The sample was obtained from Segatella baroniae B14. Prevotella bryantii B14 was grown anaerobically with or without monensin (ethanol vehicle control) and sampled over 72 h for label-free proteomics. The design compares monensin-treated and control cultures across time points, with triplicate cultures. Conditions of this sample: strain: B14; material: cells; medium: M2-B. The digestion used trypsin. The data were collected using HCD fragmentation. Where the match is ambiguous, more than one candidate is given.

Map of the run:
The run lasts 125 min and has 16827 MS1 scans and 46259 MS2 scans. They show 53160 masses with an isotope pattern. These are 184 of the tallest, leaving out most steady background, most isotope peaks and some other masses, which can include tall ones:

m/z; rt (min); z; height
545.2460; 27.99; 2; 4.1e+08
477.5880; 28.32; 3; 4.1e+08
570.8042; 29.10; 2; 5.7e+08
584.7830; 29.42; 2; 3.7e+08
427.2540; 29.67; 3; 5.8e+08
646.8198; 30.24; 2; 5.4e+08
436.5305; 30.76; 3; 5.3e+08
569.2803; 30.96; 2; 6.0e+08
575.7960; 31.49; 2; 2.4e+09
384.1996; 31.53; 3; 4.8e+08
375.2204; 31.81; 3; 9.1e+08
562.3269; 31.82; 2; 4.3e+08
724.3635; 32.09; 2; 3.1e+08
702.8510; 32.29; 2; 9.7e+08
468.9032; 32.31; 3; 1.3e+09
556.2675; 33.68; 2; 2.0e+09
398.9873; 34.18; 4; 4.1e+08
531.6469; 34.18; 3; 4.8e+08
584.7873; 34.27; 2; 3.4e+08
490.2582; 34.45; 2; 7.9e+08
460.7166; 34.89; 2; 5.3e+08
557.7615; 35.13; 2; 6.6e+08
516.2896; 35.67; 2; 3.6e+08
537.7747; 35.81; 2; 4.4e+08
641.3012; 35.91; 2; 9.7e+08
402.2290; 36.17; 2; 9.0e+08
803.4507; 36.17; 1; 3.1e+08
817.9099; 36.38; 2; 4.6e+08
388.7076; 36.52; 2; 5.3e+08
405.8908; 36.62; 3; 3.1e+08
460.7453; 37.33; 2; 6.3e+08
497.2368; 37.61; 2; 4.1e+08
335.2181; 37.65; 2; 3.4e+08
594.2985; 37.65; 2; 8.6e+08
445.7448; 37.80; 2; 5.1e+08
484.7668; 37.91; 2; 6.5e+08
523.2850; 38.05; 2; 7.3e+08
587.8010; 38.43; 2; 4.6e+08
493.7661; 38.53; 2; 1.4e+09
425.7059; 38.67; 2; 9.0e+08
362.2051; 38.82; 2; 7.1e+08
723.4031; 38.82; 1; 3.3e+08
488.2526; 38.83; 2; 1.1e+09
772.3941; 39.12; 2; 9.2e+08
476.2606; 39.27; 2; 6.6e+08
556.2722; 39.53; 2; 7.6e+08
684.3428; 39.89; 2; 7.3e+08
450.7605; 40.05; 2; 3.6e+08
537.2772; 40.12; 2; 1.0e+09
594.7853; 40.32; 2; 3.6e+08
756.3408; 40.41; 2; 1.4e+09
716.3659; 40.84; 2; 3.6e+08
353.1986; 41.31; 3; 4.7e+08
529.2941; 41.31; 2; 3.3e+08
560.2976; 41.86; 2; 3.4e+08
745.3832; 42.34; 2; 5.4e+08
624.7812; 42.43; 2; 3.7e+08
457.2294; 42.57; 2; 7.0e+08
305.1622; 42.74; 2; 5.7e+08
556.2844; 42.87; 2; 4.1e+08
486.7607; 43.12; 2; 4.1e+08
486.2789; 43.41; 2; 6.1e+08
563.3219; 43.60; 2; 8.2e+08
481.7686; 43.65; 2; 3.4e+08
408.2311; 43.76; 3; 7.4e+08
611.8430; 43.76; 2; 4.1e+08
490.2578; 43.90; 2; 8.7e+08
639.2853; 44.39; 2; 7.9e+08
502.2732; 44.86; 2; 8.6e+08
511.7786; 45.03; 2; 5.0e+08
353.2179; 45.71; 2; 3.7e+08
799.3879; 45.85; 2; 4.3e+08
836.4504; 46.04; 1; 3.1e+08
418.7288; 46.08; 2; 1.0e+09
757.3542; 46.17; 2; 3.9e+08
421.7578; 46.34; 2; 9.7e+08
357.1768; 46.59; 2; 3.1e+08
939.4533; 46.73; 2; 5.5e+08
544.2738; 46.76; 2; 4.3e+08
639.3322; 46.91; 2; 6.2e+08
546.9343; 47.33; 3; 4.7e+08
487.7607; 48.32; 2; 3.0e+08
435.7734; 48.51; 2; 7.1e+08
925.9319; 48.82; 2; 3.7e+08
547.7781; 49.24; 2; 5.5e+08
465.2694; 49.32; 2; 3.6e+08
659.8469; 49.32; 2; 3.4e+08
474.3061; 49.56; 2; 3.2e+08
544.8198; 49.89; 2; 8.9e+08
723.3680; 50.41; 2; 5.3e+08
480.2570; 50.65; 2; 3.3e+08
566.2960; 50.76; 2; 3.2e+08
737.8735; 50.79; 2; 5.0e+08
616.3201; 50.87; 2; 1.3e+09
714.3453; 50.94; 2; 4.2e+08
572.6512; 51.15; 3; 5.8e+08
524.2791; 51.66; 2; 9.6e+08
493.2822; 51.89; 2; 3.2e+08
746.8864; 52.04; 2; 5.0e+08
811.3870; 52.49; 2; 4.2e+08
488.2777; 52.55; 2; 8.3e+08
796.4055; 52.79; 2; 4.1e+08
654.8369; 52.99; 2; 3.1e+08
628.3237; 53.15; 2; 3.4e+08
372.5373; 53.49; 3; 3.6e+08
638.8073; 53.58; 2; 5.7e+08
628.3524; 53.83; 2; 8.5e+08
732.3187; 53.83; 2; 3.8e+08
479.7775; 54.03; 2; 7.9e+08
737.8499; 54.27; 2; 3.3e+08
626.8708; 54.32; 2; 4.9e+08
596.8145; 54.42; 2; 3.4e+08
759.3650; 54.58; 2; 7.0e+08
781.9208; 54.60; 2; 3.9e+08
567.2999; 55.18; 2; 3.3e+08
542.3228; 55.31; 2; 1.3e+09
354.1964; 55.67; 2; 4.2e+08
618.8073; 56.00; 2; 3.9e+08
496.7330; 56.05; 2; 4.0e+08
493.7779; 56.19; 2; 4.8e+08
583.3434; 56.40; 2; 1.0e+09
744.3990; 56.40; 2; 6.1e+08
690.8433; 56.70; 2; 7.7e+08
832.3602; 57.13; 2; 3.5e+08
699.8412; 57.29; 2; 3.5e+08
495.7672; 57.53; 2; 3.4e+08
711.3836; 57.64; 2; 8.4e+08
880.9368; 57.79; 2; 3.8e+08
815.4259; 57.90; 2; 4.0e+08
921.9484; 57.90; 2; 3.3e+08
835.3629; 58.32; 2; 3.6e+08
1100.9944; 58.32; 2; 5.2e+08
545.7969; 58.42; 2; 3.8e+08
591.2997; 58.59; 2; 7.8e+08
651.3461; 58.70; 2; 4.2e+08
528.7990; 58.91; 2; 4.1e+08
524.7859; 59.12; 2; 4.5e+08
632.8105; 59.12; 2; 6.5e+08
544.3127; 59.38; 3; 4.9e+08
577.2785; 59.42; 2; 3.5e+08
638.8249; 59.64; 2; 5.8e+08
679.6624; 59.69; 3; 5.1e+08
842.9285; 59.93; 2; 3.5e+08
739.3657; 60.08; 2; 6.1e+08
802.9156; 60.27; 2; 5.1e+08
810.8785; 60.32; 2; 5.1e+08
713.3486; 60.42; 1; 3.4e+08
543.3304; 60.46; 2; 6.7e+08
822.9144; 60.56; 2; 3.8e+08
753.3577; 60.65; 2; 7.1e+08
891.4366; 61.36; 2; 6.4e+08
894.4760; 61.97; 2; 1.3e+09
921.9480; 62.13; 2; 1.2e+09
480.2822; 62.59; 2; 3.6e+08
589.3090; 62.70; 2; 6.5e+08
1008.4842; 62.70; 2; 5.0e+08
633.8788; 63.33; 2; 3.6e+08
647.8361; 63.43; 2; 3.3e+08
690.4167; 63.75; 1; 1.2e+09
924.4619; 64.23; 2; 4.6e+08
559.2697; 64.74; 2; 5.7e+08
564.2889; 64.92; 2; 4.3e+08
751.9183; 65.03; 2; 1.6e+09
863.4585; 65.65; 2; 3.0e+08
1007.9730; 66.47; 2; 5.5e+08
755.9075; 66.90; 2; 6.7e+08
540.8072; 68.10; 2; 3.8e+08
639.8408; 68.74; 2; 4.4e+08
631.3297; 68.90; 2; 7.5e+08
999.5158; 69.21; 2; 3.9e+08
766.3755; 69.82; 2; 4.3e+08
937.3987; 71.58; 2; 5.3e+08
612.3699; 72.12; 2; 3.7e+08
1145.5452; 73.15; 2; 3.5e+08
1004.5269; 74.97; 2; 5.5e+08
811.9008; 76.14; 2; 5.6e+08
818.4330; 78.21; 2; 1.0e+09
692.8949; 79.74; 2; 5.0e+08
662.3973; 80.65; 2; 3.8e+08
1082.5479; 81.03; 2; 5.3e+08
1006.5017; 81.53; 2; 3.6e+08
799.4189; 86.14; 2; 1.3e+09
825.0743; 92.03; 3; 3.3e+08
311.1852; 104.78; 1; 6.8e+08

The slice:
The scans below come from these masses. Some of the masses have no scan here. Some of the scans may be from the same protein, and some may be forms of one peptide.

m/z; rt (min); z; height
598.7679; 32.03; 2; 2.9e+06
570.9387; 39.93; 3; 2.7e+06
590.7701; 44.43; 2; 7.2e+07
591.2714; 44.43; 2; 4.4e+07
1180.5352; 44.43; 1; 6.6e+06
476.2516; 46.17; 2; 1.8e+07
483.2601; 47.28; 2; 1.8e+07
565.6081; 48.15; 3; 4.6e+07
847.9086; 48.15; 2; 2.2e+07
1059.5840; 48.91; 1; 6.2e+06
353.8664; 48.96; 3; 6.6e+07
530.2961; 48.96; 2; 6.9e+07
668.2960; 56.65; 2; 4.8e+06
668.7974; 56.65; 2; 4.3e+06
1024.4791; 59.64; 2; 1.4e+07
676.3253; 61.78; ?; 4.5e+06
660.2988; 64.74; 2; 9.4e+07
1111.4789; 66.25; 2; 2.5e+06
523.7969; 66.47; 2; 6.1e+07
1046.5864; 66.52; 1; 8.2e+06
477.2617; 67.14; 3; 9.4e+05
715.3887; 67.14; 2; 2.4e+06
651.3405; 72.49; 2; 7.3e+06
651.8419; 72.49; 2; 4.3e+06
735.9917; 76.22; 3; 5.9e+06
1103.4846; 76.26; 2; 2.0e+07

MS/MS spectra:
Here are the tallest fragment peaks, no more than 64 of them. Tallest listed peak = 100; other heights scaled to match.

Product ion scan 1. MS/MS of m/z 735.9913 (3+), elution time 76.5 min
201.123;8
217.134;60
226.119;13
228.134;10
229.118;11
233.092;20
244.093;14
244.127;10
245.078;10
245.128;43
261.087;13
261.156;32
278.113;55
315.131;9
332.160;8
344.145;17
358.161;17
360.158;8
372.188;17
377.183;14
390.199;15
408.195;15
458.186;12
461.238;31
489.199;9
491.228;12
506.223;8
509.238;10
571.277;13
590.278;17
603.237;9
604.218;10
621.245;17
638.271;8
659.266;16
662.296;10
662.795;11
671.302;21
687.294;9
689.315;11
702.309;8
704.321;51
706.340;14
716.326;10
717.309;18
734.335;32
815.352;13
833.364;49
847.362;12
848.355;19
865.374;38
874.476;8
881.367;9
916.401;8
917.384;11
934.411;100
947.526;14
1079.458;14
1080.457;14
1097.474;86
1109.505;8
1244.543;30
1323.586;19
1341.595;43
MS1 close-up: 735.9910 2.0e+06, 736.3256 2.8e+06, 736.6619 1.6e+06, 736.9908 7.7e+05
Matched peaks: 934.411 [y8], 1097.474 [y9], 217.134 [PF-CO internal], 278.113 [b2], 704.321 [y6], 833.364 [y7], 1341.595 [y11], 245.128 [PF internal], 865.374 [b7], 261.156 [y2], 734.335 [b6], 461.238 [y4], 1244.543 [y10], 671.302 [y11(2+)], 1323.586 [y11-H2O], 848.355 [b7-NH3], 717.309 [b6-NH3], 621.245 [b5], 358.161 [EDL internal], 590.278 [y5], 344.145 [VED internal], 372.188 [y3-H2O], 390.199 [y3], 408.195 [PFY internal], 1080.457 [y9-NH3], 706.340 [a6], 1079.458 [y9-H2O], 377.183 [b3], 244.093 [EN internal], 261.087 [b2-NH3], 815.352 [y7-H2O], 458.186 [NVED internal], 847.362 [b7-H2O], 917.384 [y8-NH3], 229.118 [VE internal], 662.795 [y11-H2O(2+) 13C], 662.296 [y11-H2O(2+)], 509.238 [PFYT internal], 245.078 [ED internal], 716.326 [b6-H2O], 244.127 [y2-NH3], 603.237 [b5-H2O], 687.294 [y6-NH3], 489.199 [b4-NH3], 315.131 [NEA internal], 506.223 [b4], 201.123 [VE-CO internal], 1109.505 [b9], 360.158 [b3-NH3], 916.401 [y8-H2O]
Peptide candidates:
1. YNVEDLMPFYTENEAENK	99%
Protein: Putative lipoprotein (PBR_1095, D8E006, Segatella baroniae)

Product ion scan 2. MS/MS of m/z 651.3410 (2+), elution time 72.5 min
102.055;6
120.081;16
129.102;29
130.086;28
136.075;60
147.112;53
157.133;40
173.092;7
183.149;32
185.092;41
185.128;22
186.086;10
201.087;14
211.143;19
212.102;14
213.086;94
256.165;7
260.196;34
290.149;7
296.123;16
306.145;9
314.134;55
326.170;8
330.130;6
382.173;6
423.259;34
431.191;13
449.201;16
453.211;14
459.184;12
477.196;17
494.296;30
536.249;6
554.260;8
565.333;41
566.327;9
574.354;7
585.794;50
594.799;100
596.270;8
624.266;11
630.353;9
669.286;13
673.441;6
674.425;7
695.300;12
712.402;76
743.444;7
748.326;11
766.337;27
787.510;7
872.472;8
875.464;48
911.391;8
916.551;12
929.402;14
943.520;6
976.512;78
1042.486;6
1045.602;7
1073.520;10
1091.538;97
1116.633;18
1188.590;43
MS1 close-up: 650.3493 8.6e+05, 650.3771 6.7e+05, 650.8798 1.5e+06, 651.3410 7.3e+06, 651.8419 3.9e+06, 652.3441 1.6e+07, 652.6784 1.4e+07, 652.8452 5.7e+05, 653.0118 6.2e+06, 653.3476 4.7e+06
Matched peaks: 594.799 [y10(2+)], 1091.538 [y9], 213.086 [PD internal], 976.512 [y8], 712.402 [y6], 136.075 [immonium Y], 314.134 [PDT internal], 147.112 [y1], 585.794 [y10-H2O(2+)], 875.464 [y7], 1188.590 [y10], 565.333 [y5], 185.092 [PD-CO internal], 260.196 [y2], 423.259 [y3], 183.149 [a2], 494.296 [y4], 129.102 [y1-H2O], 130.086 [y1-NH3], 211.143 [b2], 477.196 [PDTY internal], 120.081 [immonium F], 296.123 [PDT-H2O internal], 453.211 [YFAA internal], 695.300 [PDTYFA internal], 624.266 [PDTYF internal], 1073.520 [y9-H2O], 306.145 [AAY internal], 326.170 [b3], 290.149 [FAA internal], 1042.486 [b9], 382.173 [YFA internal]
Peptide candidates:
1. IPDTYFAAYLK	99%
Protein: Putative lipoprotein (PBR_1095, D8E006, Segatella baroniae)

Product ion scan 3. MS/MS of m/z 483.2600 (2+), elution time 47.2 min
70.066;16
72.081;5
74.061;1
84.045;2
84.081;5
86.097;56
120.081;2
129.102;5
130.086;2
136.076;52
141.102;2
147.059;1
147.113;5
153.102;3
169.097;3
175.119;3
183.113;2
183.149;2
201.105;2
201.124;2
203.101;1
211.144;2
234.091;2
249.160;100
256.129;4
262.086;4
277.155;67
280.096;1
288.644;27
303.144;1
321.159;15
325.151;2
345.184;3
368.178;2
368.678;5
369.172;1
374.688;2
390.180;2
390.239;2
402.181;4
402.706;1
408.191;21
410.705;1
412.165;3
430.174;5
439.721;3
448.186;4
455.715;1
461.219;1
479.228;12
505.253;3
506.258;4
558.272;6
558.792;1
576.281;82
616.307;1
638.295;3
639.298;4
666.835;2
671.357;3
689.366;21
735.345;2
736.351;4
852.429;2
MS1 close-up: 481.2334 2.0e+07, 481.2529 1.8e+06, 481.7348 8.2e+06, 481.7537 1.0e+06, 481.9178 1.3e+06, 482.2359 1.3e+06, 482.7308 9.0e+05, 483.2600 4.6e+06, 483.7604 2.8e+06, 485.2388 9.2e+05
Matched peaks: 249.160 [a2], 576.281 [y5], 277.155 [b2], 86.097 [immonium L/I], 136.076 [immonium Y], 288.644 [y5(2+)], 689.366 [y6], 408.191 [y3], 70.066 [immonium P], 321.159 [y2], 479.228 [y4], 558.272 [y5-H2O], 147.113 [y1], 430.174 [PASC(pam) internal], 129.102 [y1-H2O], 84.081 [immonium K-NH3], 262.086 [SC(pam) internal], 256.129 [PAS internal], 169.097 [PA internal], 671.357 [y6-H2O], 345.184 [y6(2+)], 130.086 [y1-NH3], 852.429 [y7], 234.091 [SC(pam)-CO internal], 183.149 [LP-CO internal], 211.144 [LP internal], 390.239 [b3], 141.102 [PA-CO internal], 390.180 [y3-H2O], 461.219 [y4-H2O]
Peptide candidates:
1. LYLPASC(pam)K	90%
Protein: Putative lipoprotein (PBR_1095, D8E006, Segatella baroniae)

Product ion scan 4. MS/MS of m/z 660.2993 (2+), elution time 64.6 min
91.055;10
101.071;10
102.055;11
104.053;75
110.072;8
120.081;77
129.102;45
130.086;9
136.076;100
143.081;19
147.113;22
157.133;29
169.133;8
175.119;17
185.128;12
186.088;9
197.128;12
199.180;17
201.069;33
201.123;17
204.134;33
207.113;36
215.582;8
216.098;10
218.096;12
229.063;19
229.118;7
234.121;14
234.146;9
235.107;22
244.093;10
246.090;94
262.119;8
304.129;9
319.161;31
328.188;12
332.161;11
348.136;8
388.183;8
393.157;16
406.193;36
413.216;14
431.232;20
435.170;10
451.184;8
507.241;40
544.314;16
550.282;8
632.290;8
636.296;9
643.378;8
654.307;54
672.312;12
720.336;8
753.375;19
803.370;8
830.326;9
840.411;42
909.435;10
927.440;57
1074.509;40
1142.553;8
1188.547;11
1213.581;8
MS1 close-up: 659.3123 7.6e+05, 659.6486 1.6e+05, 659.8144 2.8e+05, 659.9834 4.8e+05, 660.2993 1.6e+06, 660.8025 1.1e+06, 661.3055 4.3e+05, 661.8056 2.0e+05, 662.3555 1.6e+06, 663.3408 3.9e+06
Matched peaks: 246.090 [b2], 120.081 [immonium F], 104.053 [immonium M], 927.440 [y9], 654.307 [y6], 129.102 [y1-H2O], 840.411 [y8], 1074.509 [y10], 507.241 [y5], 207.113 [FS-CO internal], 406.193 [y4], 204.134 [y2], 319.161 [y3], 147.113 [y1], 235.107 [FS internal], 229.063 [b2-NH3], 753.375 [y7], 393.157 [b3], 234.121 [NF-CO internal], 218.096 [a2], 1188.547 [y11], 909.435 [y9-H2O], 130.086 [y1-NH3], 636.296 [y6-H2O], 451.184 [FTSD internal], 262.119 [NF internal], 388.183 [y4-H2O]
Peptide candidates:
1. MNFSSVFTSDGK	99%
Protein: Putative lipoprotein (PBR_1095, D8E006, Segatella baroniae)

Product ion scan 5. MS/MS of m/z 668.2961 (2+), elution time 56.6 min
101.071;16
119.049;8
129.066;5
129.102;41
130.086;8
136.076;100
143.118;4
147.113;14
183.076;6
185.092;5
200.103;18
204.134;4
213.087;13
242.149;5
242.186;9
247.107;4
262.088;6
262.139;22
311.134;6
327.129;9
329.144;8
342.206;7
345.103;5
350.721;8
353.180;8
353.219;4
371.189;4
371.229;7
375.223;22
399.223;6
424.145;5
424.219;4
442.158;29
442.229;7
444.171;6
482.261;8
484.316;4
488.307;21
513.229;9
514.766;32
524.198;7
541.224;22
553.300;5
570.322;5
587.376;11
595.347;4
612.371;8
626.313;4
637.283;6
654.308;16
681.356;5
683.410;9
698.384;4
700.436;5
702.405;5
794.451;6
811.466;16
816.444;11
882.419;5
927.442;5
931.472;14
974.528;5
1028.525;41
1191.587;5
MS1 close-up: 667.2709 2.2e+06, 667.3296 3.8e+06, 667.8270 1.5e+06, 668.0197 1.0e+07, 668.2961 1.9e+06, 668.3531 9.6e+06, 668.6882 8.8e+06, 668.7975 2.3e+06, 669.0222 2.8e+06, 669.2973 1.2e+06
Compared with scan 4, the neutral mass is about 15.99 Da heavier. Recurring here: that scan's y1, y2, y6 and y9. Moved by the same mass: that scan's b2 to 262.088.
Matched peaks: 129.102 [y1-H2O], 654.308 [y6], 147.113 [y1], 130.086 [y1-NH3], 262.088 [b2], 637.283 [y6-NH3], 927.442 [y9], 204.134 [y2]
Peptide candidates:
1. M(ox)NFSSVFTSDGK	90%
Protein: Putative lipoprotein (PBR_1095, D8E006, Segatella baroniae)
Probably co-isolated: LKELQAQYPDNDVILDK [z=3] - 242.186 [b2], 262.139 [y2], 371.229 [b3], 375.223 [y3], 484.316 [b4], 488.307 [y4], 587.376 [y5], 612.371 [b5], 683.410 [b6], 702.405 [y6], 811.466 [b7], 816.444 [y7], 931.472 [y8], 974.528 [b8], 1028.525 [y9], 1191.587 [y10]

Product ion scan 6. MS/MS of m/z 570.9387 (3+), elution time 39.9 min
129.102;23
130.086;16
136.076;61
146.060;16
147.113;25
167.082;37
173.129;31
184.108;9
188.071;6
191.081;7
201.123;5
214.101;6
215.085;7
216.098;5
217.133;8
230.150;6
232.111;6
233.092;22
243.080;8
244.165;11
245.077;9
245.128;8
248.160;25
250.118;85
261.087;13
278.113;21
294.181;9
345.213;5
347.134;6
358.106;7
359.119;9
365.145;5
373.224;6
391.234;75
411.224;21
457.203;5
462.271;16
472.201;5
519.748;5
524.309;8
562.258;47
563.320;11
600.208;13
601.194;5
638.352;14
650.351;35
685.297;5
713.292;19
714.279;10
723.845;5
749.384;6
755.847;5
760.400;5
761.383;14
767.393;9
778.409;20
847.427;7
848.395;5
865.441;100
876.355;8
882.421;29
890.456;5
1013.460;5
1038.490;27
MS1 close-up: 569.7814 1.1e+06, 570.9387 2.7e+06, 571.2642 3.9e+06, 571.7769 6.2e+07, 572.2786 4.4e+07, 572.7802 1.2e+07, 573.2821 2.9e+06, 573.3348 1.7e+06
Matched peaks: 173.129 [a2], 147.113 [y1], 129.102 [y1-H2O], 130.086 [y1-NH3], 890.456 [y8], 723.845 [y13-CH4SO(2+)], 755.847 [y13(2+)], 201.123 [b2]
Peptide candidates:
1. TVDMQM(ox)VNDKGSLEK	35%
2. TVDM(ox)QMVNDKGSLEK	25%
3. something else	40%
Protein: Putative lipoprotein (PBR_1095, D8E006, Segatella baroniae), if the peptide is right
Probably co-isolated: NYSQSTAPFK [z=2] - 278.113 [b2], 294.181 [y2], 365.145 [b3], 391.234 [y3], 462.271 [y4], 563.320 [y5], 650.351 [y6], 778.409 [y7], 865.441 [y8]

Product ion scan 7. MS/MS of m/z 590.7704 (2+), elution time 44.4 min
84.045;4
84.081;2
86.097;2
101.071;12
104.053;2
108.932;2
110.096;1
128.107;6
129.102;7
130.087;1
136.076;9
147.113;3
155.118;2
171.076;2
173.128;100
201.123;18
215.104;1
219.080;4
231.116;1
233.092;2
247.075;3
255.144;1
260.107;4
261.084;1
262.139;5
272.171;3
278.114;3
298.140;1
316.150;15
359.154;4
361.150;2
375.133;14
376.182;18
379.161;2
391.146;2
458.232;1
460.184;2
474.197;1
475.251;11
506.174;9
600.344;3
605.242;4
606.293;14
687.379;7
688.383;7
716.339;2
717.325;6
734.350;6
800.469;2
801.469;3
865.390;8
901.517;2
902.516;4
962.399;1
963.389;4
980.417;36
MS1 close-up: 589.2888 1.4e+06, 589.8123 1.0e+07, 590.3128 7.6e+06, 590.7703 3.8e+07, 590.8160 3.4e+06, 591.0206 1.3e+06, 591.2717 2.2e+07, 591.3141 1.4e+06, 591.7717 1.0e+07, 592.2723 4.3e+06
Matched peaks: 173.128 [a2], 980.417 [y8], 201.123 [b2], 376.182 [y3], 316.150 [b3], 375.133 [DMQ internal], 606.293 [y5], 101.071 [immonium Q], 475.251 [y4], 506.174 [DMQM internal], 865.390 [y7], 129.102 [y1-H2O], 717.325 [y6-NH3], 734.350 [y6], 262.139 [y2], 219.080 [DM-CO internal], 359.154 [y3-NH3], 84.045 [immonium Q-NH3], 260.107 [MQ internal], 963.389 [y8-NH3], 147.113 [y1], 247.075 [DM internal], 84.081 [immonium K-NH3], 391.146 [MQM internal], 716.339 [y6-H2O], 460.184 [MVND internal], 104.053 [immonium M], 215.104 [VD internal], 298.140 [b3-H2O], 231.116 [MV internal], 962.399 [y8-H2O], 130.087 [y1-NH3]
Peptide candidates:
1. TVDMQMVNDK	99%
Protein: Putative lipoprotein (PBR_1095, D8E006, Segatella baroniae)

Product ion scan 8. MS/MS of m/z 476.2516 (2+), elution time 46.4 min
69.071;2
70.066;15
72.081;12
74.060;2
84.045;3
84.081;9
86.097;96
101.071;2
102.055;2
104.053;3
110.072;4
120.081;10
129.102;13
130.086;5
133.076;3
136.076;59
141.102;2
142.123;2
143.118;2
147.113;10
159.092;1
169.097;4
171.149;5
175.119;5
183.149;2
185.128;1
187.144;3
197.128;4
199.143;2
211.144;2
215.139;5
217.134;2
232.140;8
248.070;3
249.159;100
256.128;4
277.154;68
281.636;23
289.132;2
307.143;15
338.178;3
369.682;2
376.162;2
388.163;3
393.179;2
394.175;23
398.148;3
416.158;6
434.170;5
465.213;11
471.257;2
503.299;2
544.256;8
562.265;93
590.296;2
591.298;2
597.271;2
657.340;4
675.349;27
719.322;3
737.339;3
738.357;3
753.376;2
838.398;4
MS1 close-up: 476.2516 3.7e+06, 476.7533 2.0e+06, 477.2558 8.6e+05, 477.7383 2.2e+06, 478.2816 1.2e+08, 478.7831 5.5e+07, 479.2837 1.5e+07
Relative to scan 3, this peptide measures about 14.02 Da lighter. The peaks in common include scan 3's b2 and y1. Shifted by that mass, divided by the ion's charge: that scan's y2 to 307.143, y3 to 394.175, y4 to 465.213, y5 to 562.265, y5(2+) to 281.636.
Matched peaks: 249.159 [a2], 86.097 [immonium L/I], 562.265 [y5], 277.154 [b2], 136.076 [immonium Y], 675.349 [y6], 281.636 [y5(2+)], 394.175 [y3], 70.066 [immonium P], 307.143 [y2], 129.102 [y1-H2O], 465.213 [y4], 147.113 [y1], 84.081 [immonium K-NH3], 544.256 [y5-H2O], 416.158 [PASC(cam) internal], 130.086 [y1-NH3], 657.340 [y6-H2O], 169.097 [PA internal], 256.128 [PAS internal], 248.070 [SC(cam) internal], 338.178 [y6(2+)], 183.149 [LP-CO internal], 211.144 [LP internal], 376.162 [y3-H2O], 141.102 [PA-CO internal], 289.132 [y2-H2O]
Peptide candidates:
1. LYLPASC(cam)K	99%
Protein: Putative lipoprotein (PBR_1095, D8E006, Segatella baroniae)

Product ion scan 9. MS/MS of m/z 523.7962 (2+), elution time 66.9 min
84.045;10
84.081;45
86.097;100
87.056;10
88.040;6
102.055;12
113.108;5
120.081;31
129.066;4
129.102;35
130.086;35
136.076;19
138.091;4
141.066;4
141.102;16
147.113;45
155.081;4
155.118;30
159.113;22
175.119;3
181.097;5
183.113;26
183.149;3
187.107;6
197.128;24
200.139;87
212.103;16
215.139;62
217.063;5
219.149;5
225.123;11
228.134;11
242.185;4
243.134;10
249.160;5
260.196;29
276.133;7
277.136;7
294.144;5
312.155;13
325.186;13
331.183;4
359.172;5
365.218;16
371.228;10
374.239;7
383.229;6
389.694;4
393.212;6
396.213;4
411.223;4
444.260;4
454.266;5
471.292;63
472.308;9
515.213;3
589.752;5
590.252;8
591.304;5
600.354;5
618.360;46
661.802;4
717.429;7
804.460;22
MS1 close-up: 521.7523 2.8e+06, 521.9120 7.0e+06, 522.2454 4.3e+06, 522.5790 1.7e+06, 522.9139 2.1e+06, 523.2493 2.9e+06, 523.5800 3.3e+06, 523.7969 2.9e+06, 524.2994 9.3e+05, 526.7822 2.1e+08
Matched peaks: 86.097 [immonium L/I], 200.139 [NL-CO internal], 471.292 [y4], 215.139 [a2], 618.360 [y5], 147.113 [y1], 84.081 [immonium K-NH3], 129.102 [y1-H2O], 130.086 [y1-NH3], 120.081 [immonium F], 260.196 [y2], 804.460 [y7], 159.113 [SV-CO internal], 212.103 [PN internal], 325.186 [PNL internal], 312.155 [b3-H2O], 102.055 [a1], 225.123 [b2-H2O], 228.134 [NL internal], 87.056 [immonium N], 84.045 [immonium E-H2O], 243.134 [b2], 374.239 [y3], 717.429 [y6], 187.107 [SV internal], 454.266 [y4-NH3], 359.172 [FPN internal], 411.223 [b4-H2O], 242.185 [y2-H2O]
Peptide candidates:
1. ELSVFPNLK	99%
Protein: Putative lipoprotein (PBR_1095, D8E006, Segatella baroniae)

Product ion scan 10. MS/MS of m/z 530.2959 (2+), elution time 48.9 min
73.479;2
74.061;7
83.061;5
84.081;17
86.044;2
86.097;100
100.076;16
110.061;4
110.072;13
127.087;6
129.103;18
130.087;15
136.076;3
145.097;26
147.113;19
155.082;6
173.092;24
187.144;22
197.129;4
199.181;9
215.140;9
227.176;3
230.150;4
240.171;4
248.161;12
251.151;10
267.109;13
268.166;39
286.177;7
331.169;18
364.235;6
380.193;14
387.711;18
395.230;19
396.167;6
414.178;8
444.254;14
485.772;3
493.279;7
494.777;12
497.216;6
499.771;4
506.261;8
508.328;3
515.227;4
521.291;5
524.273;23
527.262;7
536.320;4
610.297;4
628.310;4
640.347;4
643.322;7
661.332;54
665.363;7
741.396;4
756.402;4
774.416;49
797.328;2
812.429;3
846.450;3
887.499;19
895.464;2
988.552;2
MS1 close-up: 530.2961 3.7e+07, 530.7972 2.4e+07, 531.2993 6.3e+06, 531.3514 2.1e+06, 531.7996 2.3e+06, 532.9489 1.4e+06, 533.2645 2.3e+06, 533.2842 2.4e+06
Matched peaks: 86.097 [immonium L/I], 661.332 [y5], 774.416 [y6], 268.166 [b3-H2O], 145.097 [a2], 173.092 [b2], 524.273 [y4], 187.144 [TI-CO internal], 147.113 [y1], 887.499 [y7], 395.230 [y3], 387.711 [y6(2+)], 129.103 [y1-H2O], 331.169 [y5(2+)], 84.081 [immonium K-NH3], 130.087 [y1-NH3], 380.193 [LHE internal], 444.254 [y7(2+)], 267.109 [HE internal], 110.072 [immonium H], 248.161 [y2], 494.777 [y8(2+)], 251.151 [LH internal], 215.140 [TI internal], 199.181 [IL-CO internal], 414.178 [HEF internal], 506.261 [y4-H2O], 286.177 [b3], 665.363 [b6], 493.279 [ILHE internal], 74.061 [immonium T], 643.322 [y5-H2O], 527.262 [LHEF internal], 396.167 [HEF-H2O internal], 155.082 [b2-H2O], 364.235 [ILH internal], 521.291 [p-H2O(2+)], 515.227 [HEFT internal], 197.129 [TI-H2O internal], 536.320 [b5], 230.150 [y2-H2O], 756.402 [y6-H2O], 812.429 [b7], 508.328 [a5], 227.176 [IL internal], 485.772 [y8-H2O(2+)], 988.552 [y8], 895.464 [b8-H2O]
Peptide candidates:
1. ATILHEFTK	99%
Protein: Putative lipoprotein (PBR_1095, D8E006, Segatella baroniae)

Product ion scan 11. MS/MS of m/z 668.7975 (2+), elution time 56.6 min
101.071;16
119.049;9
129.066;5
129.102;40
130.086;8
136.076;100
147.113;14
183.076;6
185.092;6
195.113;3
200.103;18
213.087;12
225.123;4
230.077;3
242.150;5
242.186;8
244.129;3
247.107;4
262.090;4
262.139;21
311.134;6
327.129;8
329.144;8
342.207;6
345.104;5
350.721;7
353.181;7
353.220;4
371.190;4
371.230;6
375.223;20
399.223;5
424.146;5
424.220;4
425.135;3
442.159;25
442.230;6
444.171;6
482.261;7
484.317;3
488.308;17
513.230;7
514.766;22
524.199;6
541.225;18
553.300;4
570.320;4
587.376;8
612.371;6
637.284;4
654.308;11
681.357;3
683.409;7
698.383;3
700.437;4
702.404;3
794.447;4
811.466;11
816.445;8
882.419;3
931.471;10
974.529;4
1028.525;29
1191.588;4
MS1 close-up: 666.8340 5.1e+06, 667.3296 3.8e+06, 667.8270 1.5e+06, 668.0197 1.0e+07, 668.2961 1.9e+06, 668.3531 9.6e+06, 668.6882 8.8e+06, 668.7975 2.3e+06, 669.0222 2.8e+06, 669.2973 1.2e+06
Matched peaks: no ion series assigned
Peptide candidates: unknown

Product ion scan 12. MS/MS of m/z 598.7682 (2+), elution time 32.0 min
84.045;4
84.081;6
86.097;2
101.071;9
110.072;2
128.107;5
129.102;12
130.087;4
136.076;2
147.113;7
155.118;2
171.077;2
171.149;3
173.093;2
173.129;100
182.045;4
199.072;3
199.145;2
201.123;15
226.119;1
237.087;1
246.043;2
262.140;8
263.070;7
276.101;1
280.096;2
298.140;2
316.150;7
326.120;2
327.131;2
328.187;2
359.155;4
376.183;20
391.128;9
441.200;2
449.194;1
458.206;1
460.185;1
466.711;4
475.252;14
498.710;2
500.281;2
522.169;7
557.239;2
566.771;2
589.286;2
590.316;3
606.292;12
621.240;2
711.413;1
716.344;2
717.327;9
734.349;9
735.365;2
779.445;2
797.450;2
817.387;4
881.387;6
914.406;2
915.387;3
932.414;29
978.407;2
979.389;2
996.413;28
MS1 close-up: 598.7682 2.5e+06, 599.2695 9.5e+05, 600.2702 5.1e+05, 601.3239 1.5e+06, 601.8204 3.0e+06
Against scan 7, this peptide measures about 16.00 Da heavier. Recurring here: that scan's b2, b3, y1, y2, y3, y4, y5 and y6. Shifted by that mass: that scan's y7 to 881.387, y8 to 996.413.
Matched peaks: 173.129 [a2], 932.414 [y8-CH4SO], 996.413 [y8], 376.183 [y3], 201.123 [b2], 475.252 [y4], 129.102 [y1-H2O], 606.292 [y5], 101.071 [immonium Q], 391.128 [DM(ox)Q internal], 734.349 [y6], 717.327 [y6-NH3], 262.140 [y2], 147.113 [y1], 522.169 [DM(ox)QM internal], 263.070 [DM(ox) internal], 316.150 [b3], 881.387 [y7], 84.081 [immonium K-NH3], 817.387 [y7-CH4SO], 359.155 [y3-NH3], 130.087 [y1-NH3], 466.711 [y8-CH4SO(2+)], 84.045 [immonium Q-NH3], 441.200 [y7(2+)], 498.710 [y8(2+)], 716.344 [y6-H2O], 979.389 [y8-NH3], 298.140 [b3-H2O], 566.771 [p-CH4SO(2+)], 978.407 [y8-H2O], 460.185 [MVND internal], 276.101 [M(ox)Q internal]
Peptide candidates:
1. TVDM(ox)QMVNDK	99%
Protein: Putative lipoprotein (PBR_1095, D8E006, Segatella baroniae)

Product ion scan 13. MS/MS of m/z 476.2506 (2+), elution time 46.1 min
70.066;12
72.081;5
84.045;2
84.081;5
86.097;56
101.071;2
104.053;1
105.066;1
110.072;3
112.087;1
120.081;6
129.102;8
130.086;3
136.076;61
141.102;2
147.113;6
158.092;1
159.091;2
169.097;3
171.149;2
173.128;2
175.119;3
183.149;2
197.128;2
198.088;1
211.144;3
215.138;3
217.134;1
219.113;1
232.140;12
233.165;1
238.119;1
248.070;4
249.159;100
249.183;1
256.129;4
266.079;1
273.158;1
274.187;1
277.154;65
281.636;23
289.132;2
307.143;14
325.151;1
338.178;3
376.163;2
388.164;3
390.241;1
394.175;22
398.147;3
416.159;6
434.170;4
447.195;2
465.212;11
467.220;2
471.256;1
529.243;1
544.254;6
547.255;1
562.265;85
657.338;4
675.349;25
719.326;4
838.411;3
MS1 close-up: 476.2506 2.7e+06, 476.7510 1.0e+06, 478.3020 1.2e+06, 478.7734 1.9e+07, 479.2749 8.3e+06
Same precursor as scan 8 and at about the same time. Shared peaks include that scan's y1, y2, y3, y4, y5, y5(2+), y6 and y6(2+).
Matched peaks: 249.159 [a2], 562.265 [y5], 277.154 [b2], 136.076 [immonium Y], 86.097 [immonium L/I], 675.349 [y6], 281.636 [y5(2+)], 394.175 [y3], 307.143 [y2], 70.066 [immonium P], 465.212 [y4], 129.102 [y1-H2O], 544.254 [y5-H2O], 147.113 [y1], 416.159 [PASC(cam) internal], 84.081 [immonium K-NH3], 256.129 [PAS internal], 248.070 [SC(cam) internal], 657.338 [y6-H2O], 838.411 [y7], 169.097 [PA internal], 130.086 [y1-NH3], 338.178 [y6(2+)], 211.144 [LP internal], 376.163 [y3-H2O], 183.149 [LP-CO internal], 289.132 [y2-H2O], 141.102 [PA-CO internal], 390.241 [b3], 238.119 [PAS-H2O internal]
Peptide candidates:
1. LYLPASC(cam)K	99%
Protein: Putative lipoprotein (PBR_1095, D8E006, Segatella baroniae)

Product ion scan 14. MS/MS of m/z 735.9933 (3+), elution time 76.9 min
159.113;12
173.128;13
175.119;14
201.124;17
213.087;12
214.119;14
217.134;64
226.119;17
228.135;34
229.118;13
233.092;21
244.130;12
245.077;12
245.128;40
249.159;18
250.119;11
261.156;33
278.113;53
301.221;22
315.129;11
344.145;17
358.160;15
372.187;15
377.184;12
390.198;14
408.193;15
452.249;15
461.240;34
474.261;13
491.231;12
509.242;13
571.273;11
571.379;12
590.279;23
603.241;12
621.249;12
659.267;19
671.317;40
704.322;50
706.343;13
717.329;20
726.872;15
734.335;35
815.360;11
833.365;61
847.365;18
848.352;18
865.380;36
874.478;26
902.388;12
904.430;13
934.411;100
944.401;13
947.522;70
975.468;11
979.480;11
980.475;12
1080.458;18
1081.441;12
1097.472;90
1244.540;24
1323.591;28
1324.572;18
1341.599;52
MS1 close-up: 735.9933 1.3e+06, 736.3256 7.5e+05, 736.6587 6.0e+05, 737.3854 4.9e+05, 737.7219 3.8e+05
The same precursor as scan 1 and at about the same time. The peaks in common include scan 1's y4, y5, y6, y7, y8, y9, y10 and y11.
Matched peaks: 934.411 [y8], 1097.472 [y9], 217.134 [PF-CO internal], 833.365 [y7], 278.113 [b2], 1341.599 [y11], 704.322 [y6], 245.128 [PF internal], 865.380 [b7], 734.335 [b6], 461.240 [y4], 261.156 [y2], 1323.591 [y11-H2O], 1244.540 [y10], 590.279 [y5], 1080.458 [y9-NH3], 1324.572 [y11-NH3], 848.352 [b7-NH3], 847.365 [b7-H2O], 344.145 [VED internal], 201.124 [VE-CO internal], 372.187 [y3-H2O], 358.160 [EDL internal], 408.193 [PFY internal], 214.119 [NV internal], 390.198 [y3], 229.118 [VE internal], 706.343 [a6], 509.242 [PFYT internal], 377.184 [b3], 621.249 [b5], 244.130 [y2-NH3], 245.077 [ED internal], 603.241 [b5-H2O], 250.119 [a2], 815.360 [y7-H2O], 315.129 [NEA internal]
Peptide candidates:
1. YNVEDLMPFYTENEAENK	99%
Protein: Putative lipoprotein (PBR_1095, D8E006, Segatella baroniae)

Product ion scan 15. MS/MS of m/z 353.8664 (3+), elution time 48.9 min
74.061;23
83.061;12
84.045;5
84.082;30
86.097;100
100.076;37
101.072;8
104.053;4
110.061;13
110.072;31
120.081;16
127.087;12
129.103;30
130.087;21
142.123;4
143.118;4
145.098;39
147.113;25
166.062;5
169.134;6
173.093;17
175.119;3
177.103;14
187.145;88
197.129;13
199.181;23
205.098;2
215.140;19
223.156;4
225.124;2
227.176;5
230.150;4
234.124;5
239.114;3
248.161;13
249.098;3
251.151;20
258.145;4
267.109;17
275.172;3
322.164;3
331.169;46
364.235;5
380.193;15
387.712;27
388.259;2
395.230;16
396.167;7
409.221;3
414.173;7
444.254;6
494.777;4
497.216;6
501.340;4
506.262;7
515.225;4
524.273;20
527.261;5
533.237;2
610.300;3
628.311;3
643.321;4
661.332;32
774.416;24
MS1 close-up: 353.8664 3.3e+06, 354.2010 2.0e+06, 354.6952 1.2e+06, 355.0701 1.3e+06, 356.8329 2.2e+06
Same neutral mass as scan 10, at another charge and at about the same time. Shared peaks include scan 10's y3, y4, y5, y5(2+), y6, y6(2+), y7(2+) and y8(2+).
Matched peaks: 86.097 [immonium L/I], 187.145 [TI-CO internal], 331.169 [y5(2+)], 145.098 [a2], 661.332 [y5], 110.072 [immonium H], 84.082 [immonium K-NH3], 129.103 [y1-H2O], 387.712 [y6(2+)], 147.113 [y1], 774.416 [y6], 74.061 [y1(2+)], 199.181 [IL-CO internal], 130.087 [y1-NH3], 251.151 [LH internal], 524.273 [y4], 215.140 [TI internal], 267.109 [HE internal], 173.093 [b2], 120.081 [immonium F], 395.230 [y3], 380.193 [LHE internal], 197.129 [TI-H2O internal], 248.161 [y2], 506.262 [y4-H2O], 444.254 [y7(2+)], 84.045 [immonium E-H2O], 227.176 [IL internal], 527.261 [LHEF internal], 364.235 [ILH internal], 223.156 [LH-CO internal], 643.321 [y5-H2O], 230.150 [y2-H2O], 515.225 [HEFT internal], 494.777 [y8(2+)], 239.114 [HE-CO internal], 249.098 [HE-H2O internal], 322.164 [y5-H2O(2+)]
Peptide candidates:
1. ATILHEFTK	99%
Protein: Putative lipoprotein (PBR_1095, D8E006, Segatella baroniae)

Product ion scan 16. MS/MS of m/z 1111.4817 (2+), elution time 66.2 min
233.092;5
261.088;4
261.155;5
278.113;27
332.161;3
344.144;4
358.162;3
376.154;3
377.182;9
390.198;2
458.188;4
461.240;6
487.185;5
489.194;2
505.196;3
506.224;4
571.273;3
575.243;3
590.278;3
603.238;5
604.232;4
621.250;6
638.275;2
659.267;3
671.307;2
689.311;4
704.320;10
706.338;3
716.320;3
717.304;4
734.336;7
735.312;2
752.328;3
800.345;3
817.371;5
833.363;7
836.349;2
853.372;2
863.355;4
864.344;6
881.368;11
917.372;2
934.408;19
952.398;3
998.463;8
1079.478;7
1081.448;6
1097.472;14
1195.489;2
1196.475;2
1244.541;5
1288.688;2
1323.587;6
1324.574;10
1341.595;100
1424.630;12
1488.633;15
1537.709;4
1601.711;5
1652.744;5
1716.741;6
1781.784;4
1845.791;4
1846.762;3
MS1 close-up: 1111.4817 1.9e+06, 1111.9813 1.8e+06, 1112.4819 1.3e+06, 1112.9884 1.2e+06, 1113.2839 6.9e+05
Relative to scan 14, the neutral mass is about 15.99 Da heavier. Shared peaks include scan 14's y4, y5, y6, y7, y8, y9, y10 and y11. Moved by the same mass: that scan's b7 to 881.368.
Matched peaks: 1341.595 [y11], 278.113 [b2], 934.408 [y8], 1488.633 [y12], 1097.472 [y9], 1424.630 [y12-CH4SO], 881.368 [b7], 1324.574 [y11-NH3], 704.320 [y6], 377.182 [b3], 1079.478 [p-CH4SO(2+)], 734.336 [b6], 833.363 [y7], 1716.741 [y14], 864.344 [b7-NH3], 461.240 [y4], 1323.587 [y11-H2O], 621.250 [b5], 817.371 [b7-CH4SO], 1652.744 [y14-CH4SO], 1244.541 [y10], 603.238 [b5-H2O], 261.155 [y2], 1601.711 [y13], 1781.784 [y15-CH4SO], 604.232 [b5-NH3], 863.355 [b7-H2O], 344.144 [VED internal], 1537.709 [y13-CH4SO], 717.304 [b6-NH3], 506.224 [b4], 458.188 [NVED internal], 1845.791 [y15], 261.088 [b2-NH3], 706.338 [a6], 505.196 [EDLM(ox) internal], 752.328 [PFYTEN internal], 716.320 [b6-H2O], 590.278 [y5], 376.154 [DLM(ox) internal], 358.162 [EDL internal], 390.198 [y3], 489.194 [b4-NH3], 671.307 [y11(2+)], 853.372 [a7], 917.372 [y8-NH3]
Peptide candidates:
1. YNVEDLM(ox)PFYTENEAENK	99%
Protein: Putative lipoprotein (PBR_1095, D8E006, Segatella baroniae)

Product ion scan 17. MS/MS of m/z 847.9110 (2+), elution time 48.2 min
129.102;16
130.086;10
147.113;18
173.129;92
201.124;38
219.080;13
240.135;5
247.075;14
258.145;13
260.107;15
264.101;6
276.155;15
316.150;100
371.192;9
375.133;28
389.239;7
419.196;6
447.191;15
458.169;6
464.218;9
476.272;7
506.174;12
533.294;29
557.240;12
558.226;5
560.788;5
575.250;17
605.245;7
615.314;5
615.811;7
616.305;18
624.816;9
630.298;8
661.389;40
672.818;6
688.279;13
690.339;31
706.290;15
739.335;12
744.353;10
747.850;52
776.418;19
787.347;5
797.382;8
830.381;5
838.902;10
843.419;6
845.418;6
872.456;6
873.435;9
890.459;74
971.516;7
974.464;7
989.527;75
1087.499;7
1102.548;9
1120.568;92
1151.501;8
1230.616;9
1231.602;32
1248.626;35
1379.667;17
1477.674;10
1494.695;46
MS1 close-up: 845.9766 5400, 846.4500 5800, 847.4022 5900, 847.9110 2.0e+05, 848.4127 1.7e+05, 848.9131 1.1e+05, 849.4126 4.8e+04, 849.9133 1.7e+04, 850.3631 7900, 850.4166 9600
Relative to scan 7, the neutral mass is about 514.28 Da heavier. Shared peaks include scan 7's b2, b3 and y1. Shifted by that mass: scan 7's y2 to 776.418 (y7 here), y3 to 890.459 (y8 here), y4 to 989.527 (y9 here), y5 to 1120.568 (y10 here), y6 to 1248.626 (y11 here).
Matched peaks: 316.150 [b3], 1120.568 [y10], 173.129 [a2], 989.527 [y9], 890.459 [y8], 747.850 [y13(2+)], 1494.695 [y13], 661.389 [y6], 201.124 [b2], 1248.626 [y11], 1231.602 [y11-NH3], 690.339 [y12(2+)], 533.294 [y5], 375.133 [DMQ internal], 776.418 [y7], 616.305 [y11-NH3(2+)], 147.113 [y1], 1379.667 [y12], 575.250 [b5], 129.102 [y1-H2O], 706.290 [b6], 260.107 [MQ internal], 447.191 [b4], 276.155 [y2], 247.075 [DM internal], 219.080 [DM-CO internal], 258.145 [y2-H2O], 688.279 [b6-H2O], 739.335 [y13-NH3(2+)], 557.240 [b5-H2O], 506.174 [DMQM internal], 1477.674 [y13-NH3], 130.086 [y1-NH3], 838.902 [p-H2O(2+)], 624.816 [y11(2+)], 1102.548 [y10-H2O], 1230.616 [y11-H2O], 873.435 [y8-NH3], 797.382 [y14(2+)], 615.811 [y11-H2O(2+)], 389.239 [y3], 971.516 [y9-H2O], 476.272 [y4], 419.196 [a4], 872.456 [y8-H2O], 558.226 [b5-NH3], 787.347 [b7-H2O], 560.788 [y10(2+)]
Peptide candidates:
1. TVDMQMVNDKGSLEK	99%
Protein: Putative lipoprotein (PBR_1095, D8E006, Segatella baroniae)

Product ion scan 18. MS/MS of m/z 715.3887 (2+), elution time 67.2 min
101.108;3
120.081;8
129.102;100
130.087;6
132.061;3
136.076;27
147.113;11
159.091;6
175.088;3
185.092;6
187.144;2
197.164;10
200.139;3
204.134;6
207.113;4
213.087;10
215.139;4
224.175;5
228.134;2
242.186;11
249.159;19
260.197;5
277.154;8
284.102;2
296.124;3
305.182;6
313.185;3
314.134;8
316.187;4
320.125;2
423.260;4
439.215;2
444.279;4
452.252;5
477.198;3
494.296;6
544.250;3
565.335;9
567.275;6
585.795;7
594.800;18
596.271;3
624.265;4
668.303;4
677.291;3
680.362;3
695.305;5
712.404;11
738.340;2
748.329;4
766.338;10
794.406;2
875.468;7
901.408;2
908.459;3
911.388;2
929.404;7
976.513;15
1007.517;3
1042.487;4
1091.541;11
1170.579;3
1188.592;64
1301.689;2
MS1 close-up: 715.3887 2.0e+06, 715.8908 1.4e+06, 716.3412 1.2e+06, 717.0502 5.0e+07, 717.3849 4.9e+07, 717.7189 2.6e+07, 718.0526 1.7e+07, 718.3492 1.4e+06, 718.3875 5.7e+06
Compared with scan 2, this peptide measures about 128.10 Da heavier. The peaks in common include that scan's y4, y5, y6, y7, y8, y9, y10 and y10(2+). Moved by the same mass: that scan's b9 to 1170.579 (b10 here).
Matched peaks: 129.102 [y1-H2O], 1188.592 [y10], 136.076 [immonium Y], 249.159 [YL-CO internal], 594.800 [y10(2+)], 976.513 [y8], 242.186 [b2], 147.113 [y1], 1091.541 [y9], 712.404 [y6], 213.087 [PD internal], 565.335 [y5], 120.081 [immonium F], 314.134 [PDT internal], 277.154 [YL internal], 875.468 [y7], 585.795 [b10(2+)], 494.296 [y4], 130.087 [y1-NH3], 185.092 [PD-CO internal], 260.197 [y2], 695.305 [PDTYFA internal], 224.175 [b2-H2O], 624.265 [PDTYF internal], 423.260 [y3], 477.198 [PDTY internal], 1170.579 [b10], 296.124 [PDT-H2O internal], 101.108 [a1], 1007.517 [b9], 1301.689 [y11]
Peptide candidates:
1. KIPDTYFAAYLK	99%
Protein: Putative lipoprotein (PBR_1095, D8E006, Segatella baroniae)

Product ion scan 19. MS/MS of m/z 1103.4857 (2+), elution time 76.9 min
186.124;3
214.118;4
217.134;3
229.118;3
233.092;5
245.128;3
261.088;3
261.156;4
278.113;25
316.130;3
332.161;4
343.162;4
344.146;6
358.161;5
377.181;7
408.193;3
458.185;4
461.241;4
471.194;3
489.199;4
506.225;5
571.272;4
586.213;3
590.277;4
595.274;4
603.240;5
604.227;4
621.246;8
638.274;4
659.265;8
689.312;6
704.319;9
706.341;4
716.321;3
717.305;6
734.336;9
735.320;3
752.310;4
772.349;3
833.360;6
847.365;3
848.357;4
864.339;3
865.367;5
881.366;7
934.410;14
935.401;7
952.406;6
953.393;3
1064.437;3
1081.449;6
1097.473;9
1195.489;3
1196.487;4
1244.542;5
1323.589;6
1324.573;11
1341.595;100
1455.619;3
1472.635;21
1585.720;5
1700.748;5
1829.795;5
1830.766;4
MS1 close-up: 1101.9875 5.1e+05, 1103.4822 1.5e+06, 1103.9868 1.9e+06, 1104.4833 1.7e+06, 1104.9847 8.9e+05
Same neutral mass as scan 14, at another charge and at about the same time. Shared peaks include that scan's y2, y5, y6, y7, y8, y9, y10 and y11.
Matched peaks: 1341.595 [y11], 278.113 [b2], 1472.635 [y12], 934.410 [y8], 1324.573 [y11-NH3], 1097.473 [y9], 704.319 [y6], 734.336 [b6], 621.246 [b5], 377.181 [b3], 833.360 [y7], 1323.589 [y11-H2O], 717.305 [b6-NH3], 344.146 [VED internal], 1829.795 [y15], 1700.748 [y14], 506.225 [b4], 603.240 [b5-H2O], 1244.542 [y10], 865.367 [b7], 358.161 [EDL internal], 1585.720 [y13], 458.185 [NVED internal], 604.227 [b5-NH3], 706.341 [a6], 261.156 [y2], 590.277 [y5], 343.162 [NVE internal], 489.199 [b4-NH3], 214.118 [NV internal], 716.321 [b6-H2O], 847.365 [b7-H2O], 1455.619 [y12-NH3], 217.134 [PF-CO internal], 229.118 [VE internal], 408.193 [PFY internal], 186.124 [NV-CO internal], 245.128 [PF internal], 261.088 [b2-NH3]
Peptide candidates:
1. YNVEDLMPFYTENEAENK	99%
Protein: Putative lipoprotein (PBR_1095, D8E006, Segatella baroniae)

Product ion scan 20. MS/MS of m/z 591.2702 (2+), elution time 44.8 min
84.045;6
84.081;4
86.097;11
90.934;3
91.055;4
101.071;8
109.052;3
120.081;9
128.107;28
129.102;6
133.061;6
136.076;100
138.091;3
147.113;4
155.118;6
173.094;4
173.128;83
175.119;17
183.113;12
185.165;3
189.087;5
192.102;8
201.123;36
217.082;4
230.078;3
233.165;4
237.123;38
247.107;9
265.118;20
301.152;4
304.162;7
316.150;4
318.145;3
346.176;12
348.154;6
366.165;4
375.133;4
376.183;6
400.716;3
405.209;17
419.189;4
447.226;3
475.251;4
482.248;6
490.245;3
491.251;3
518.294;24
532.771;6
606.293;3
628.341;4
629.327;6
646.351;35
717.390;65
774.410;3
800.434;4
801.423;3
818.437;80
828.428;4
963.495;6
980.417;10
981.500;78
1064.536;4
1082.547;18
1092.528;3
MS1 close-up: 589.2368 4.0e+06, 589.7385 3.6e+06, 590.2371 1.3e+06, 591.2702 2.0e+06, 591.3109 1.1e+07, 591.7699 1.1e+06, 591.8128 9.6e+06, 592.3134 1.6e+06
Matched peaks: 173.128 [a2], 201.123 [b2], 183.113 [b2-H2O], 980.417 [y8], 101.071 [immonium Q], 376.183 [y3], 84.045 [immonium Q-NH3], 129.102 [y1-H2O], 316.150 [b3], 475.251 [y4], 84.081 [immonium K-NH3], 147.113 [y1], 606.293 [y5]
Peptide candidates:
1. TVDMQMVNDK with an M+1 precursor	75%
2. something else	25%
Protein: Putative lipoprotein (PBR_1095, D8E006, Segatella baroniae), if the peptide is right

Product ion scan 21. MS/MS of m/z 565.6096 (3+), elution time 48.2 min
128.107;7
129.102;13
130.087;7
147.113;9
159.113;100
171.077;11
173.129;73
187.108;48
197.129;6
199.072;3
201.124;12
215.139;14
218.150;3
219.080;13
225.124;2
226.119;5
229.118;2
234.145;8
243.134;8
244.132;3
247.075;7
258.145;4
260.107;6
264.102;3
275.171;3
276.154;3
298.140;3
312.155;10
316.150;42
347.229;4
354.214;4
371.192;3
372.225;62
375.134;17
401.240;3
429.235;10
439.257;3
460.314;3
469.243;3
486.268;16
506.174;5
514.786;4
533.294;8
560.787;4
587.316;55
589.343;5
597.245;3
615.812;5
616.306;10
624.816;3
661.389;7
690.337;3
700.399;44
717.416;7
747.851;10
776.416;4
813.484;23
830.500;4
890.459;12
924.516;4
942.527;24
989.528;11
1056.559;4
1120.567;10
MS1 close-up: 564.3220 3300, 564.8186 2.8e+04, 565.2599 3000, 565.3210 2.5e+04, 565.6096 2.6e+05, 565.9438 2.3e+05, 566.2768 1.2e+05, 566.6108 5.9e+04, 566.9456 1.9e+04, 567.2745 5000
The same neutral mass as scan 17, at another charge and at about the same time. Recurring here: that scan's y7, y8, y9, y10, y10(2+), y11(2+), y12(2+) and y13(2+).
Matched peaks: 173.129 [a2], 316.150 [b3], 375.134 [DMQ internal], 129.102 [y1-H2O], 890.459 [y8], 201.124 [b2], 989.528 [y9], 616.306 [y11-NH3(2+)], 747.851 [y13(2+)], 1120.567 [y10], 147.113 [y1], 533.294 [y5], 661.389 [y6], 130.087 [y1-NH3], 506.174 [DMQM internal], 615.812 [y11-H2O(2+)], 258.145 [y2-H2O], 560.787 [y10(2+)], 776.416 [y7], 690.337 [y12(2+)], 298.140 [b3-H2O], 624.816 [y11(2+)], 276.154 [y2]
Peptide candidates:
1. TVDMQMVNDKGSLEK	99%
Protein: Putative lipoprotein (PBR_1095, D8E006, Segatella baroniae)
Probably co-isolated: SVELITNPGAK [z=2] - 187.108 [b2], 218.150 [y2], 275.171 [y3], 372.225 [y4], 429.235 [b4], 486.268 [y5], 587.316 [y6], 700.399 [y7], 813.484 [y8], 942.527 [y9]

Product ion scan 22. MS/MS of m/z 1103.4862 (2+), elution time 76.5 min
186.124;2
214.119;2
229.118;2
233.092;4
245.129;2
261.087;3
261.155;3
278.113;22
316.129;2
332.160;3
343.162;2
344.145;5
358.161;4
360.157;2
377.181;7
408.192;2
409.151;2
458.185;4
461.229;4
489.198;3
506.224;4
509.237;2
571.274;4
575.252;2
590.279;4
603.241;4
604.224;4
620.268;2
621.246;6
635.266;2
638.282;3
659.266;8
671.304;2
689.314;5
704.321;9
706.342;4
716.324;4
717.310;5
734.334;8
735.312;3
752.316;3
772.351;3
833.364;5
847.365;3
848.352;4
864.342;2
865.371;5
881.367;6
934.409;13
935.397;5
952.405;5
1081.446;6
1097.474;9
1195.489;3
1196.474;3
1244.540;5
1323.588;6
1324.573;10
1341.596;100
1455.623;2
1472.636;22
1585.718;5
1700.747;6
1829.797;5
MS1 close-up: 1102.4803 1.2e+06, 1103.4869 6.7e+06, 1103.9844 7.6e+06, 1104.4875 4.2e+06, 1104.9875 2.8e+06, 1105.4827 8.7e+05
The same neutral mass as scan 14, at another charge and at about the same time. Recurring here: that scan's y2, y5, y6, y7, y8, y9, y10 and y11.
Matched peaks: 1341.596 [y11], 1472.636 [y12], 278.113 [b2], 934.409 [y8], 1324.573 [y11-NH3], 704.321 [y6], 1097.474 [y9], 734.334 [b6], 377.181 [b3], 1700.747 [y14], 1323.588 [y11-H2O], 621.246 [b5], 717.310 [b6-NH3], 833.364 [y7], 1585.718 [y13], 865.371 [b7], 1829.797 [y15], 344.145 [VED internal], 1244.540 [y10], 358.161 [EDL internal], 458.185 [NVED internal], 603.241 [b5-H2O], 716.324 [b6-H2O], 604.224 [b5-NH3], 506.224 [b4], 706.342 [a6], 848.352 [b7-NH3], 590.279 [y5], 489.198 [b4-NH3], 638.282 [PFYTE internal], 847.365 [b7-H2O], 261.155 [y2], 261.087 [b2-NH3], 408.192 [PFY internal], 343.162 [NVE internal], 360.157 [b3-NH3], 214.119 [NV internal], 229.118 [VE internal], 245.129 [PF internal], 509.237 [PFYT internal], 671.304 [y11(2+)], 186.124 [NV-CO internal]
Peptide candidates:
1. YNVEDLMPFYTENEAENK	99%
Protein: Putative lipoprotein (PBR_1095, D8E006, Segatella baroniae)

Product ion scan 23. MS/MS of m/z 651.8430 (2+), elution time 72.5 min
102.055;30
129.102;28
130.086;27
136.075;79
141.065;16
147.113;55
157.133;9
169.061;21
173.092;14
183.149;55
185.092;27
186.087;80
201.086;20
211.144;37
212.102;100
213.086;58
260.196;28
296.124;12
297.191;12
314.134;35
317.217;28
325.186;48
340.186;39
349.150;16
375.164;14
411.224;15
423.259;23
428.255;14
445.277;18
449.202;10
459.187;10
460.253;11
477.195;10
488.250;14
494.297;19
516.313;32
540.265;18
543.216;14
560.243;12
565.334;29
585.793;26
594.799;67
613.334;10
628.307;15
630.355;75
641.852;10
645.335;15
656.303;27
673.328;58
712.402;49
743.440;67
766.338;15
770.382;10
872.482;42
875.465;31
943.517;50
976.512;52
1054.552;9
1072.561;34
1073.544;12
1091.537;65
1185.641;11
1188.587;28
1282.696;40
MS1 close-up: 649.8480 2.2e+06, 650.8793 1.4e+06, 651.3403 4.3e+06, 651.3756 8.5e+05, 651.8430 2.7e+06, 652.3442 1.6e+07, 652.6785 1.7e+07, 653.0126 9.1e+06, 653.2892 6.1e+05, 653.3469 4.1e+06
Matched peaks: 136.075 [immonium Y], 594.799 [y10(2+)], 1091.537 [y9], 183.149 [a2], 147.113 [y1], 976.512 [y8], 712.402 [y6], 211.144 [b2], 314.134 [PDT internal], 875.465 [y7], 565.334 [y5], 260.196 [y2], 1188.587 [y10], 129.102 [y1-H2O], 130.086 [y1-NH3], 585.793 [y10-H2O(2+)], 423.259 [y3], 494.297 [y4], 296.124 [PDT-H2O internal], 477.195 [PDTY internal]
Peptide candidates:
1. IPDTYFAAYLK with an M+1 precursor	99%
Protein: Putative lipoprotein (PBR_1095, D8E006, Segatella baroniae)

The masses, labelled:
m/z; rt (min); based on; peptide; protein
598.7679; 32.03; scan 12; TVDM(ox)QMVNDK; Putative lipoprotein (D8E006)
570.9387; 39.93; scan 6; TVDMQM(ox)VNDKGSLEK (only a guess); Putative lipoprotein (D8E006), if the peptide is right
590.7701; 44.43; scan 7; TVDMQMVNDK; Putative lipoprotein (D8E006)
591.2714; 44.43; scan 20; TVDMQMVNDK with an M+1 precursor (uncertain); Putative lipoprotein (D8E006), if the peptide is right
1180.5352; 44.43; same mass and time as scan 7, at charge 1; TVDMQMVNDK; Putative lipoprotein (D8E006)
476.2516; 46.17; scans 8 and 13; LYLPASC(cam)K; Putative lipoprotein (D8E006)
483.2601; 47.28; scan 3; LYLPASC(pam)K; Putative lipoprotein (D8E006)
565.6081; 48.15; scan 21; TVDMQMVNDKGSLEK; Putative lipoprotein (D8E006)
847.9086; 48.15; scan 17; TVDMQMVNDKGSLEK; Putative lipoprotein (D8E006)
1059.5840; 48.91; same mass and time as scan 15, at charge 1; ATILHEFTK; Putative lipoprotein (D8E006)
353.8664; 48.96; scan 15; ATILHEFTK; Putative lipoprotein (D8E006)
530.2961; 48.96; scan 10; ATILHEFTK; Putative lipoprotein (D8E006)
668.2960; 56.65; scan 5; M(ox)NFSSVFTSDGK; Putative lipoprotein (D8E006)
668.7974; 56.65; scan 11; unassigned; -
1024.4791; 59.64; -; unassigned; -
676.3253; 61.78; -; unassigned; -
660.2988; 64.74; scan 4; MNFSSVFTSDGK; Putative lipoprotein (D8E006)
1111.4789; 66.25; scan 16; YNVEDLM(ox)PFYTENEAENK; Putative lipoprotein (D8E006)
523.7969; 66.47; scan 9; ELSVFPNLK; Putative lipoprotein (D8E006)
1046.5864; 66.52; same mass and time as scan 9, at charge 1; ELSVFPNLK; Putative lipoprotein (D8E006)
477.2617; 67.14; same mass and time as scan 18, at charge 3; KIPDTYFAAYLK; Putative lipoprotein (D8E006)
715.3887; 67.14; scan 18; KIPDTYFAAYLK; Putative lipoprotein (D8E006)
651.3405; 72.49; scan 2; IPDTYFAAYLK; Putative lipoprotein (D8E006)
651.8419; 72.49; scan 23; IPDTYFAAYLK with an M+1 precursor; Putative lipoprotein (D8E006)
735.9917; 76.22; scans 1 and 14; YNVEDLMPFYTENEAENK; Putative lipoprotein (D8E006)
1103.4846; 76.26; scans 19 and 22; YNVEDLMPFYTENEAENK; Putative lipoprotein (D8E006)

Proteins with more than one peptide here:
- Scans 1, 2, 3, 4, 5, 7, 8, 9, 10, 12, 13, 14, 15, 16, 17, 18, 19, 21, 22 and 23: 9 peptides of Putative lipoprotein (PBR_1095, D8E006, Segatella baroniae). These scans cover residues 84-92, 142-191 and 197-220 of its 479 residues. Scans 6 and 20 may belong here too.